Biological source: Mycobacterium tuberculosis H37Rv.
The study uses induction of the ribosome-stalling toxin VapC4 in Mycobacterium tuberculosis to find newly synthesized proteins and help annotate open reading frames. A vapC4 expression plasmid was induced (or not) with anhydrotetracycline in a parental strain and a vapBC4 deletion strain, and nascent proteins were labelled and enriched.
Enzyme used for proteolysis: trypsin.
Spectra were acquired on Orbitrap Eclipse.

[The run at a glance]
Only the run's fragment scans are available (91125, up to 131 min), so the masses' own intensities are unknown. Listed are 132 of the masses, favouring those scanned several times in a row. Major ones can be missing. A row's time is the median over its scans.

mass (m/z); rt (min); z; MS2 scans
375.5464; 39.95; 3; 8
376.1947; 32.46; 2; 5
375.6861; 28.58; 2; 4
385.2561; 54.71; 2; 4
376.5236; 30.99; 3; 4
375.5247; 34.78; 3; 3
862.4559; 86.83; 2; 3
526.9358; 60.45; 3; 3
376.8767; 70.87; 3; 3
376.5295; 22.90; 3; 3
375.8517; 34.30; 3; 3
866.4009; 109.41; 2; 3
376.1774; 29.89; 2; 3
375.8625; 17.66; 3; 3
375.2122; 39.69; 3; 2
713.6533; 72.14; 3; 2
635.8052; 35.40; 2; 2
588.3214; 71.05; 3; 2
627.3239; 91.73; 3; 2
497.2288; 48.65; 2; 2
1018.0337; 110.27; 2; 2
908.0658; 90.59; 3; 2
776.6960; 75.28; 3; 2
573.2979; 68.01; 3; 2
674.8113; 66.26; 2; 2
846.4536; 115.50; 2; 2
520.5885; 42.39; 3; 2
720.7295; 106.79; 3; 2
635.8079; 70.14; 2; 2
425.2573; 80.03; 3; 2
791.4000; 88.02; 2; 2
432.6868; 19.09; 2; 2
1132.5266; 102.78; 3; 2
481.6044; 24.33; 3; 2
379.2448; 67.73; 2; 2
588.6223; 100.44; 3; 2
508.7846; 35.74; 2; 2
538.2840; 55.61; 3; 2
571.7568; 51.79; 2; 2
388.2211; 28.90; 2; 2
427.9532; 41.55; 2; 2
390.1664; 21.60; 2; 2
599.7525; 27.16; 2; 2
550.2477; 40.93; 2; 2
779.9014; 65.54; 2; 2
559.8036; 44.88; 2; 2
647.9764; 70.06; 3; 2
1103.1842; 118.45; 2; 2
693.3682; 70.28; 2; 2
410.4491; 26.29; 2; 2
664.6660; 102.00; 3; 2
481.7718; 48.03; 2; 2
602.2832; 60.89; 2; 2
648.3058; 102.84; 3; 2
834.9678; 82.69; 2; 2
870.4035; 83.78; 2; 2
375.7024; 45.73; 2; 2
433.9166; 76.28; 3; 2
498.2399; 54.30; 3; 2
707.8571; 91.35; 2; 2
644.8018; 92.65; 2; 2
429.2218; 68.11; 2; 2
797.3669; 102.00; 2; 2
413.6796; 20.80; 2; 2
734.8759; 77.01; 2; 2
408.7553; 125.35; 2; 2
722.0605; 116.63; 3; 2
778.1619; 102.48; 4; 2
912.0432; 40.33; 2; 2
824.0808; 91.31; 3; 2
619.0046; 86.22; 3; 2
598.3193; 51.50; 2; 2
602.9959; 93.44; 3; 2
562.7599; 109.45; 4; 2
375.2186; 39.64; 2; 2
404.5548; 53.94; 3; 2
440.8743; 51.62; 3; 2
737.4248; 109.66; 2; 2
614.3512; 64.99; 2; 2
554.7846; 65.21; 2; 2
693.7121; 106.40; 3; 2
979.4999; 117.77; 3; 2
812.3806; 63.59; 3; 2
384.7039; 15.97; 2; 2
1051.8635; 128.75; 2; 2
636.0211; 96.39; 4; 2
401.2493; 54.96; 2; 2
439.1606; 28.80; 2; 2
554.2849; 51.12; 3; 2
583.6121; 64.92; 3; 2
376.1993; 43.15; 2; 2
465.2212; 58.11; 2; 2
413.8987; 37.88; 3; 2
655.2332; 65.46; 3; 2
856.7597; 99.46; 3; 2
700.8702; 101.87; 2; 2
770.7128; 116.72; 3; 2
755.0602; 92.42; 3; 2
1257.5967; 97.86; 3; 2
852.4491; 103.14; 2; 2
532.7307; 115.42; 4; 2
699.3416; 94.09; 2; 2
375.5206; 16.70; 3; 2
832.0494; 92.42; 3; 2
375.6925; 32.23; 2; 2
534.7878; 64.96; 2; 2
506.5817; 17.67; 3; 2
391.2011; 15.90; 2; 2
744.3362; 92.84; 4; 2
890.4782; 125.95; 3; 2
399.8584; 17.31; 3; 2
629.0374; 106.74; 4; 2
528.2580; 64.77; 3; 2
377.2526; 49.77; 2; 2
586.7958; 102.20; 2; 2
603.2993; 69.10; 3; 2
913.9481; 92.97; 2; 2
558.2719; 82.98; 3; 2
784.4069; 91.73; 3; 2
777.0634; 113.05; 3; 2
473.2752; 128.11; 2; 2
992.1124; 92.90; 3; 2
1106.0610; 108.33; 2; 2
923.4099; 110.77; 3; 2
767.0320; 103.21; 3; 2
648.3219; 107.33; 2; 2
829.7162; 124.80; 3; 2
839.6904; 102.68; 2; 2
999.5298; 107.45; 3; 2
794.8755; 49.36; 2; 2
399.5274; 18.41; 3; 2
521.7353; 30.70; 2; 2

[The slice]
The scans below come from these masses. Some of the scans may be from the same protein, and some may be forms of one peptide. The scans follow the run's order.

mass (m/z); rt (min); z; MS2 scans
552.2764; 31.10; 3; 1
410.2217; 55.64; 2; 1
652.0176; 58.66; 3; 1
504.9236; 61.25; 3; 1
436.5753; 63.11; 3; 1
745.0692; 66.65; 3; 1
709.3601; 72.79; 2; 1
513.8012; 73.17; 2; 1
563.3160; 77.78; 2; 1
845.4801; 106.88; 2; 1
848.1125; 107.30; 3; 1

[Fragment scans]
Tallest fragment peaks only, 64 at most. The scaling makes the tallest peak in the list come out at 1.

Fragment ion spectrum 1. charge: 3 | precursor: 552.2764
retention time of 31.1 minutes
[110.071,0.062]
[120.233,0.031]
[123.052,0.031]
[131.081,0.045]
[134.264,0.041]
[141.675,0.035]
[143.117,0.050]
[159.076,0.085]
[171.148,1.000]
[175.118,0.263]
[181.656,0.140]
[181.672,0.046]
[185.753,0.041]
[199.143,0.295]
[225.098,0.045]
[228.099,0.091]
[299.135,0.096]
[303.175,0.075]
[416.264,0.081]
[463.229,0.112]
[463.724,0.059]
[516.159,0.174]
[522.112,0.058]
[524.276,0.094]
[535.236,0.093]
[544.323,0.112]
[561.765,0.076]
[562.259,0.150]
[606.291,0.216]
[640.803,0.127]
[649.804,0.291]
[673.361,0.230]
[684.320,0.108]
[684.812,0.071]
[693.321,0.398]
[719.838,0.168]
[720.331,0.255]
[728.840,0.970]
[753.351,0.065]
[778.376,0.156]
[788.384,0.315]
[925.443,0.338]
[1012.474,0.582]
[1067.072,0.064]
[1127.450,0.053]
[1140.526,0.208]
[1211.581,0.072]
Suggested sequence: VVASSAQSHDEQLQR
Assignment confidence: 99%
Fragment ions: immonium H = 110.071 | internal AS-CO = 131.081 | internal AS = 159.076 | a2+ = 171.148 | y1+ = 175.118 | b2+ = 199.143 | internal SH = 225.098 | y2+ = 303.175 | y3+ = 416.264 | y7++ = 463.229 | y4+ = 544.323 | y9-H2O++ = 561.765 | y9-NH3++ = 562.259 | y10++ = 606.291 | y11-H2O++ = 640.803 | y11++ = 649.804 | y5+ = 673.361 | y12-H2O++ = 684.320 | y12-NH3++ = 684.812 | y12++ = 693.321 | y13-H2O++ = 719.838 | y13-NH3++ = 720.331 | y13++ = 728.840 | y14++ = 778.376 | y6+ = 788.384 | y7+ = 925.443 | y8+ = 1012.474 | y9+ = 1140.526 | y10+ = 1211.581

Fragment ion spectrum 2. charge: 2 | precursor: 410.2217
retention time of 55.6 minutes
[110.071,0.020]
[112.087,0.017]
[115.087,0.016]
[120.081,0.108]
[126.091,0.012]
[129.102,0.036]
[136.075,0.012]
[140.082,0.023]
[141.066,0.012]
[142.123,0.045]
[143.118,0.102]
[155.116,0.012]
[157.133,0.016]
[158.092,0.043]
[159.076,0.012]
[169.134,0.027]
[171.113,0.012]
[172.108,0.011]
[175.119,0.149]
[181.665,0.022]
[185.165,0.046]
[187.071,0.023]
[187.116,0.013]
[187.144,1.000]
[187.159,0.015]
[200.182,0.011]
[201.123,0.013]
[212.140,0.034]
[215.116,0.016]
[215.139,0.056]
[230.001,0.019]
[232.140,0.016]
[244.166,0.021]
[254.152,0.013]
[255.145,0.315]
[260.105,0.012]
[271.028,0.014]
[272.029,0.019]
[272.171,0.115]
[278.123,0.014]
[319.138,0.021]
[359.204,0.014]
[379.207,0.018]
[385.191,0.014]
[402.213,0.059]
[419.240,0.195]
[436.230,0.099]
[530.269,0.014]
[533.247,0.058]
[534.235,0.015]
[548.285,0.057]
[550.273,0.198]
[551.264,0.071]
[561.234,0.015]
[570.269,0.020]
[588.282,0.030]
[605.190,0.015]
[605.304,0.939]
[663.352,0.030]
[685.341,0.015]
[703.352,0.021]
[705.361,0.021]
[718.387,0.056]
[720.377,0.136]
Suggested sequence: TLGEFPR
Assignment confidence: 99%
Fragment ions: immonium R-NH3 = 112.087 | immonium F = 120.081 | internal LG-CO = 143.118 | y1-NH3+ = 158.092 | internal GE-CO = 159.076 | internal LG = 171.113 | y1+ = 175.119 | internal GE = 187.071 | a2+ = 187.144 | b2+ = 215.139 | a3+ = 244.166 | b3-H2O+ = 254.152 | y2-NH3+ = 255.145 | y2+ = 272.171 | y3-NH3+ = 402.213 | y3+ = 419.240 | y4-H2O+ = 530.269 | y4+ = 548.285 | y5-NH3+ = 588.282 | y5+ = 605.304 | y6+ = 718.387
Probably mixed in: VGINGFGR (2+), giving y2+ = 232.140 | y3+ = 379.207 | y4+ = 436.230 | y5+ = 550.273 | y6+ = 663.352 | y7+ = 720.377

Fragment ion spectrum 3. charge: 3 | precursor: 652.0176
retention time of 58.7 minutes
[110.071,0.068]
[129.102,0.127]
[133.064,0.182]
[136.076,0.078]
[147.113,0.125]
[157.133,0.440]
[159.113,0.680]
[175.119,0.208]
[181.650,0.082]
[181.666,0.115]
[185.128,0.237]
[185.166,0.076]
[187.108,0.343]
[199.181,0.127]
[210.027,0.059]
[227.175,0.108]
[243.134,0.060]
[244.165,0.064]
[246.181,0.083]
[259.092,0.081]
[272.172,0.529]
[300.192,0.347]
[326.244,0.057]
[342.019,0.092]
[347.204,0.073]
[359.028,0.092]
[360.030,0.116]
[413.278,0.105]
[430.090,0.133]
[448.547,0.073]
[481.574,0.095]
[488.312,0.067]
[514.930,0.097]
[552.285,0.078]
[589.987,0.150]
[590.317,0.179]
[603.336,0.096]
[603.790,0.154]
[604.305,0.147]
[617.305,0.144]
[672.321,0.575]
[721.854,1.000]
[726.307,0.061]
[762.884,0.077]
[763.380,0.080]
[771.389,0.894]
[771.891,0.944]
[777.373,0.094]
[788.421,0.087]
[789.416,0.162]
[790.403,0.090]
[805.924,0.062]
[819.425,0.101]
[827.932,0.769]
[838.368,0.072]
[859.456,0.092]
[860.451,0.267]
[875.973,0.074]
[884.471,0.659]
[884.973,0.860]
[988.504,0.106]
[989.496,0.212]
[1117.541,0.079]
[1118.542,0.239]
Suggested sequence: SVLLVVHTGRDEATETAR
Assignment confidence: 99%
Fragment ions: immonium H = 110.071 | a2+ = 159.113 | y1+ = 175.119 | b2+ = 187.108 | internal LL-CO = 199.181 | internal LL = 227.175 | b3+ = 300.192 | internal VLL = 326.244 | y3+ = 347.204 | b4+ = 413.278 | y15+++ = 552.285 | y16+++ = 589.987 | y16+++ M+1 = 590.317 | y11++ = 603.790 | y12++ = 672.321 | y13++ = 721.854 | y14-NH3++ = 762.884 | y14-NH3++ M+1 = 763.380 | y14++ = 771.389 | y14++ M+1 = 771.891 | y7+ = 777.373 | y15-NH3++ = 819.425 | y15++ = 827.932 | y16++ = 884.471 | y16++ M+1 = 884.973

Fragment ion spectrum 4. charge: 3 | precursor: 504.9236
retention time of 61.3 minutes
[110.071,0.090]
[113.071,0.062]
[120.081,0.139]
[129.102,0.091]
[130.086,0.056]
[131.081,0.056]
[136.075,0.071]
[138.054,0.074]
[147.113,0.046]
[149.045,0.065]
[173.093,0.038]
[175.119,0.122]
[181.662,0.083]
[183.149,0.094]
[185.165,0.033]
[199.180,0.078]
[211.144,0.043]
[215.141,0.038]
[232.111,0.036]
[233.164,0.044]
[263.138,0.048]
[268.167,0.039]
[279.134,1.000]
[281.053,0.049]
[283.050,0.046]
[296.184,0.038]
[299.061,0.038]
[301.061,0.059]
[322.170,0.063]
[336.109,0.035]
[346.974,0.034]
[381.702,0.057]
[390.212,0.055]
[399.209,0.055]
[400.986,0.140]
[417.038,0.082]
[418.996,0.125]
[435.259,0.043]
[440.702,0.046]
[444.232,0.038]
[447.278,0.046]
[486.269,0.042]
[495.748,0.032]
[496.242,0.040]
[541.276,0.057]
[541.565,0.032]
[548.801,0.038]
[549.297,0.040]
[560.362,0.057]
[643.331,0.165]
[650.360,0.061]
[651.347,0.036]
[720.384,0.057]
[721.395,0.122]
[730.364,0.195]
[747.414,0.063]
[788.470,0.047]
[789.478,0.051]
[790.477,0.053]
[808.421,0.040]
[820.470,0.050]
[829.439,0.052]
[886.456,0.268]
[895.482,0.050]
Suggested sequence: GTGSGGPIGVSPFHSR
Assignment confidence: 90%
Fragment ions: immonium H = 110.071 | immonium F = 120.081 | a2+ = 131.081 | y1+ = 175.119 | internal GPI = 268.167 | y5++ = 322.170 | y3+ = 399.209 | y10++ = 548.801 | y5+ = 643.331 | y6+ = 730.364 | y7+ = 829.439 | y8+ = 886.456

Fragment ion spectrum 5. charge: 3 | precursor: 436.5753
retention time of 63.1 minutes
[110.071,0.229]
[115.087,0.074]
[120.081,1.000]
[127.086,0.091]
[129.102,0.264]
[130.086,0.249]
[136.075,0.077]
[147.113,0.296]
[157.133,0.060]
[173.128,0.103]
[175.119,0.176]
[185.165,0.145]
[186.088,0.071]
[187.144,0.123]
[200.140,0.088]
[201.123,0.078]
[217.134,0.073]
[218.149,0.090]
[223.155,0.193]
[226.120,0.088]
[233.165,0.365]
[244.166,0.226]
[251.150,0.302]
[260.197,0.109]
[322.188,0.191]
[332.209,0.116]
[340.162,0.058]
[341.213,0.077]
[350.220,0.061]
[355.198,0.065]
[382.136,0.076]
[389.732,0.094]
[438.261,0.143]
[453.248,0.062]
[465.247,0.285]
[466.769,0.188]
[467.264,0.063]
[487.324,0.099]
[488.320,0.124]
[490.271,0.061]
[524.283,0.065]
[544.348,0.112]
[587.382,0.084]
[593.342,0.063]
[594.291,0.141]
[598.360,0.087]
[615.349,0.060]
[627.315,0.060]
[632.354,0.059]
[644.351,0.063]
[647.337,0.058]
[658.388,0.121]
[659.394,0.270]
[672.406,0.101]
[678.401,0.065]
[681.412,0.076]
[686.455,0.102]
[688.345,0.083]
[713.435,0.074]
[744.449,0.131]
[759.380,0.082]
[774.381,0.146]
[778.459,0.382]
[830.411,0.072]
Suggested sequence: FLDGPPHALAAAK
Assignment confidence: 99%
Fragment ions: immonium H = 110.071 | immonium F = 120.081 | y1-H2O+ = 129.102 | y1-NH3+ = 130.086 | y1+ = 147.113 | y2-H2O+ = 200.140 | y2-NH3+ = 201.123 | y2+ = 218.149 | a2+ = 233.165 | internal HAL = 322.188 | y8++ = 389.732 | y9++ = 438.261 | y10++ = 466.769 | y11++ = 524.283 | y6+ = 544.348 | b6+ = 627.315 | y7+ = 681.412 | y8+ = 778.459
Probably mixed in: HLVDEPQNLIK (3+), giving b2+ = 251.150 | y2+ = 260.197 | b3+ = 350.220 | b4+ = 465.247 | y4+ = 487.324 | b5+ = 594.291

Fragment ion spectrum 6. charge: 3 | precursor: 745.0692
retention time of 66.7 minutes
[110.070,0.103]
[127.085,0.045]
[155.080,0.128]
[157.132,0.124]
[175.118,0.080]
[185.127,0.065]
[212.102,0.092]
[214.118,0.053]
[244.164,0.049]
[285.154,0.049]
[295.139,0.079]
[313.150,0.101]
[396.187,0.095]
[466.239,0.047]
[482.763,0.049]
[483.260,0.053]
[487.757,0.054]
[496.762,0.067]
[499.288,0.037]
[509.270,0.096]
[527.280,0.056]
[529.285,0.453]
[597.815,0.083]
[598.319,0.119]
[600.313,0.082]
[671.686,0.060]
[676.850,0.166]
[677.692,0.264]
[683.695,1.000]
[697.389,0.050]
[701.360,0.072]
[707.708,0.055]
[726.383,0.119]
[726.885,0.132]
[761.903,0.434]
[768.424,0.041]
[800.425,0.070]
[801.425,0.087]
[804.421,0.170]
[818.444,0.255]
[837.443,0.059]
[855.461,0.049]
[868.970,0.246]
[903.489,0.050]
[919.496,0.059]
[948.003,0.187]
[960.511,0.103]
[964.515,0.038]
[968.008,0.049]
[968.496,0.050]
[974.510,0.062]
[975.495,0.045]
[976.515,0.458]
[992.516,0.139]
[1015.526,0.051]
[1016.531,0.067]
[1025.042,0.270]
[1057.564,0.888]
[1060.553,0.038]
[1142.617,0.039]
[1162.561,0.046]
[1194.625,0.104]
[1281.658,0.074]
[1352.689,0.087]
Suggested sequence: LAPGGTTIAVASHPGVSNTEVVR
Assignment confidence: 99%
Fragment ions: immonium H = 110.070 | internal PG-CO = 127.085 | internal PG = 155.080 | a2+ = 157.132 | y1+ = 175.118 | b2+ = 185.127 | internal PGG = 212.102 | internal PGGT = 313.150 | internal PGGTTI = 527.280 | y10++ = 529.285 | y11++ = 597.815 | b7+ = 598.319 | y13++ = 676.850 | y21+++ = 683.695 | y14++ = 726.383 | y14++ M+1 = 726.885 | y15++ = 761.903 | y7+ = 804.421 | y16++ = 818.444 | y17++ = 868.970 | y8+ = 903.489 | y18++ = 919.496 | y19++ = 948.003 | y9+ = 960.511 | y20-NH3++ = 968.008 | y20++ = 976.515 | y21-NH3++ = 1016.531 | y21++ = 1025.042 | y10+ = 1057.564 | y22++ = 1060.553 | y11+ = 1194.625 | y12+ = 1281.658 | y13+ = 1352.689
Probably mixed in: GGVIM(+15.99)DVVTPEQAR (2+), giving b3+ = 214.118 | y5+ = 600.313 | y6+ = 701.360 | y7+ = 800.425

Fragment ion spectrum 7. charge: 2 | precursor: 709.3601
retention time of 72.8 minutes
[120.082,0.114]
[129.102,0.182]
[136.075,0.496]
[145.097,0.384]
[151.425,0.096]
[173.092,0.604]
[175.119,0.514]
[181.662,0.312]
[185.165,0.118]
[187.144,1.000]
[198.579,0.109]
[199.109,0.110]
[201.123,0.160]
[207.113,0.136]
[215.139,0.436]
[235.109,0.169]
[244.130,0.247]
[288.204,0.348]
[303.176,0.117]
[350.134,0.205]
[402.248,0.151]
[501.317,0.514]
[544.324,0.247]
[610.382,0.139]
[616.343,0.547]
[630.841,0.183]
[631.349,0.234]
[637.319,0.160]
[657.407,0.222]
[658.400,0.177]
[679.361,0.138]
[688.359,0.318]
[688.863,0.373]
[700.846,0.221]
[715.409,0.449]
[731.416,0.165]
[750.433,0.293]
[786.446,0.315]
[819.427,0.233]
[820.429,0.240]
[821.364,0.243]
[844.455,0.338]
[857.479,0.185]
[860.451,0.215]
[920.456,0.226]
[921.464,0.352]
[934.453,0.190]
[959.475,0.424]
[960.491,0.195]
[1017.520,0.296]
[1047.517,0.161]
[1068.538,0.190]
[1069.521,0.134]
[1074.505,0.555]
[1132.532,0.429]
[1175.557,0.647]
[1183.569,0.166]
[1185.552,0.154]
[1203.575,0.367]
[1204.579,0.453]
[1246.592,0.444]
Suggested sequence: TLADC(+57.02)AELAAVGAR
Assignment confidence: 99%
Fragment ions: y1+ = 175.119 | a2+ = 187.144 | b2+ = 215.139 | y3+ = 303.176 | y4+ = 402.248 | y6+ = 544.324 | y7+ = 657.407 | precursor-NH3++ = 700.846 | y8+ = 786.446 | y9+ = 857.479 | y10+ = 1017.520 | y11+ = 1132.532 | y12-H2O+ = 1185.552 | y12+ = 1203.575 | y12+ M+1 = 1204.579

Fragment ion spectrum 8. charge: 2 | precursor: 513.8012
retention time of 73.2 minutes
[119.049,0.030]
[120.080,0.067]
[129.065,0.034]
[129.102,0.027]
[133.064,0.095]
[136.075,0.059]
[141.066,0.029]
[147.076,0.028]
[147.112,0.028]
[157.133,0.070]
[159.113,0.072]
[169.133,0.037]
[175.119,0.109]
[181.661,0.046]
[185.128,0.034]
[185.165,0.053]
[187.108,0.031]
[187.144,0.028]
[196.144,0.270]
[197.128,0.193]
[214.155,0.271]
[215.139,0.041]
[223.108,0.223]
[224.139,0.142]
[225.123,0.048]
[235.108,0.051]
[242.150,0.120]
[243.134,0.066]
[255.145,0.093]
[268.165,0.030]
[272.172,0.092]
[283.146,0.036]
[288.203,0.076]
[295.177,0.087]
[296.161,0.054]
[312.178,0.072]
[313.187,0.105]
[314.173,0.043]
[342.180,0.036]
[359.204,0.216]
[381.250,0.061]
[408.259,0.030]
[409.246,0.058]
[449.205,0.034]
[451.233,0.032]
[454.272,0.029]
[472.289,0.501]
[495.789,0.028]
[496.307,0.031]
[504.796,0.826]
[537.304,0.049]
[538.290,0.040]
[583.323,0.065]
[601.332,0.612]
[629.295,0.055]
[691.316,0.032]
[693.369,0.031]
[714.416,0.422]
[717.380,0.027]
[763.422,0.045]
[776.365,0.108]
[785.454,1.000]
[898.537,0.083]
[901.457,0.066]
Suggested sequence: QLALELSPR
Assignment confidence: 99%
Fragment ions: internal LA-CO = 157.133 | y1+ = 175.119 | internal LA = 185.128 | a2+ = 214.155 | internal LE-CO = 215.139 | b2-H2O+ = 224.139 | b2-NH3+ = 225.123 | b2+ = 242.150 | internal LE = 243.134 | y2-NH3+ = 255.145 | y2+ = 272.172 | b3-H2O+ = 295.177 | b3-NH3+ = 296.161 | b3+ = 313.187 | internal ALE = 314.173 | y3-NH3+ = 342.180 | y3+ = 359.204 | b4-H2O+ = 408.259 | b4-NH3+ = 409.246 | y4-H2O+ = 454.272 | y4+ = 472.289 | precursor-H2O++ = 504.796 | b5-H2O+ = 537.304 | b5-NH3+ = 538.290 | y5-H2O+ = 583.323 | y5+ = 601.332 | y6+ = 714.416 | y7+ = 785.454 | y8+ = 898.537

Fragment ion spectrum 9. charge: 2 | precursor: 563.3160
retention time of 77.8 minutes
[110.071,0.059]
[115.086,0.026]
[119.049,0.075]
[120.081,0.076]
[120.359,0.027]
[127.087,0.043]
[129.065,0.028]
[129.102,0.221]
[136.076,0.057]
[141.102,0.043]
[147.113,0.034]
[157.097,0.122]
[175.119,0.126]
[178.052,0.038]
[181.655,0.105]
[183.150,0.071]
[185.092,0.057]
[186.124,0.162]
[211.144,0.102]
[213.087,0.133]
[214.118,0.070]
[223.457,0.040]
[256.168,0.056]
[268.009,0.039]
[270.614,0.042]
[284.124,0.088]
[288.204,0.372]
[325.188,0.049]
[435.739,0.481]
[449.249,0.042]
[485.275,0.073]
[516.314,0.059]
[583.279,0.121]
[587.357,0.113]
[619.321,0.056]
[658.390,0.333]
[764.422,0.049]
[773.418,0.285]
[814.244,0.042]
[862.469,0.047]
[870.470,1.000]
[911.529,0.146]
Suggested sequence: GVVPDAAIDLR
Assignment confidence: 99%
Fragment ions: a2+ = 129.102 | b2+ = 157.097 | y1+ = 175.119 | internal PD-CO = 185.092 | internal PD = 213.087 | b3+ = 256.168 | internal PDA = 284.124 | y2+ = 288.204 | y8++ = 435.739 | y9++ = 485.275 | y4+ = 516.314 | y5+ = 587.357 | y6+ = 658.390 | y7+ = 773.418 | y8+ = 870.470

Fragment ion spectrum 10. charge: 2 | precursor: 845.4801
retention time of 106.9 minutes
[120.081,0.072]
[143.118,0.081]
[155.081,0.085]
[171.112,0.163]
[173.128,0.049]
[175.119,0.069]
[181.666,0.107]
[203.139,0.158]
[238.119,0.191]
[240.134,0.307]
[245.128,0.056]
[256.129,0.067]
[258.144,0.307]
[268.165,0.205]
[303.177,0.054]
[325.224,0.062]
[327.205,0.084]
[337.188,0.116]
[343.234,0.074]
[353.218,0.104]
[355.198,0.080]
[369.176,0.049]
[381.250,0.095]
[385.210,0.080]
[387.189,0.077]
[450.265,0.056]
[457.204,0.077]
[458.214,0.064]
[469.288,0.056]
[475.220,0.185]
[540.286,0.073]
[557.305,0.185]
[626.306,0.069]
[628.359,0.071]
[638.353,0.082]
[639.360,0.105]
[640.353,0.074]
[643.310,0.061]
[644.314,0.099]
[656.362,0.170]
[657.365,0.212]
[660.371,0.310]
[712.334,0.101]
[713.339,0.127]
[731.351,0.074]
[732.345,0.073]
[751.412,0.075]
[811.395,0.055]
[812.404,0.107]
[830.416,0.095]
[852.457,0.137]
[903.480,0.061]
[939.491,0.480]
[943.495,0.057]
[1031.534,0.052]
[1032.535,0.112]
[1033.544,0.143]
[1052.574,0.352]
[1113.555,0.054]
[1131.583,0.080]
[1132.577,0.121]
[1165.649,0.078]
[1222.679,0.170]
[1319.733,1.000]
Suggested sequence: VASLPGLLSTTTVFGAR
Assignment confidence: 99%
Fragment ions: immonium F = 120.081 | a2+ = 143.118 | internal PG = 155.081 | b2+ = 171.112 | y1+ = 175.119 | b3-H2O+ = 240.134 | b3+ = 258.144 | internal LPG = 268.165 | y3+ = 303.177 | b4-H2O+ = 353.218 | internal SLPG = 355.198 | internal LPGL = 381.250 | y13++ = 660.371 | y7+ = 751.412 | y8+ = 852.457 | y9+ = 939.491 | y10+ = 1052.574 | y11+ = 1165.649 | y12+ = 1222.679 | y13+ = 1319.733

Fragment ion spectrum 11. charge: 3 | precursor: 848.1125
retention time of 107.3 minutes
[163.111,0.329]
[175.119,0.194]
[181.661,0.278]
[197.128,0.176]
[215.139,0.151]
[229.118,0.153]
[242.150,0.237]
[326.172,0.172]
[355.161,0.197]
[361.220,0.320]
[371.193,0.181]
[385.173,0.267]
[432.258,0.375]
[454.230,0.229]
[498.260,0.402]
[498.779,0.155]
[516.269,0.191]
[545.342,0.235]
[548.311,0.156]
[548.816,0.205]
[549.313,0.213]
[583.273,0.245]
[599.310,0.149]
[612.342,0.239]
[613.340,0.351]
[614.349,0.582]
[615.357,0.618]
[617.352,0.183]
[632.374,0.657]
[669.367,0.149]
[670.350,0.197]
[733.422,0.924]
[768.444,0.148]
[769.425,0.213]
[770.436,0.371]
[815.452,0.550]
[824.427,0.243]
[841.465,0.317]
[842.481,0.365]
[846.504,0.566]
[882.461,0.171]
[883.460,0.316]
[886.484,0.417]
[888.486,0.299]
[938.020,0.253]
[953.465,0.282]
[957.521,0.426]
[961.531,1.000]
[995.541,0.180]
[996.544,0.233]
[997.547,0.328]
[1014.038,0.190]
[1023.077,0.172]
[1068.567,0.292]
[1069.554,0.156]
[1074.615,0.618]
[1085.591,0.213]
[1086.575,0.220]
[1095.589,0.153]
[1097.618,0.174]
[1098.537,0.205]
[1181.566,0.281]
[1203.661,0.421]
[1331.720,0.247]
Suggested sequence: ITEATPGAEVELQELDLTSLASVR
Assignment confidence: 99%
Fragment ions: y1+ = 175.119 | b2-H2O+ = 197.128 | b2+ = 215.139 | internal EV = 229.118 | internal LQ = 242.150 | b3-H2O+ = 326.172 | internal PGAE = 355.161 | y3+ = 361.220 | internal ELQ = 371.193 | y4+ = 432.258 | internal PGAEV = 454.230 | b5-H2O+ = 498.260 | b5+ = 516.269 | y5+ = 545.342 | internal PGAEVE = 583.273 | y6+ = 632.374 | y7+ = 733.422 | y8+ = 846.504 | y9+ = 961.531 | y19++ = 1014.038 | y10+ = 1074.615 | b11+ = 1098.537 | y11+ = 1203.661 | y12+ = 1331.720

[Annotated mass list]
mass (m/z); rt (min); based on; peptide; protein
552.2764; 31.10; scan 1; VVASSAQSHDEQLQR; Probable oxidoreductase (O53613)
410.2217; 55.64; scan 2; TLGEFPR; argS
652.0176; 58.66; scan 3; SVLLVVHTGRDEATETAR; ppnK
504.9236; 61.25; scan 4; GTGSGGPIGVSPFHSR; Peptidase (P96230)
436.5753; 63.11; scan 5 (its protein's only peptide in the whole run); FLDGPPHALAAAK; echA17 (rests on one peptide)
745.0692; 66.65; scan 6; LAPGGTTIAVASHPGVSNTEVVR; Probable oxidoreductase (O53613)
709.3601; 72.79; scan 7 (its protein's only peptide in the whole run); TLADC(+57.02)AELAAVGAR; proline dehydrogenase (O50444) (rests on one peptide)
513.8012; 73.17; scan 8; QLALELSPR; fabG5
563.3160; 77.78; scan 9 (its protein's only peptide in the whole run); GVVPDAAIDLR; lpqR (rests on one peptide)
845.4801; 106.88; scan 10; VASLPGLLSTTTVFGAR; Peptidase (P96230)
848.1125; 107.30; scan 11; ITEATPGAEVELQELDLTSLASVR; Probable oxidoreductase (O53613)

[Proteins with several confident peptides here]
- Scans 1, 6 and 11: 3 peptides of Probable oxidoreductase (Rv0068, O53613). These scans cover residues 58-81, 194-216 and 272-286 of its 303 residues.
- Scans 4 and 10: 2 peptides of Peptidase (Rv3847, P96230). These scans cover residues 2-17 and 46-62 of its 177 residues.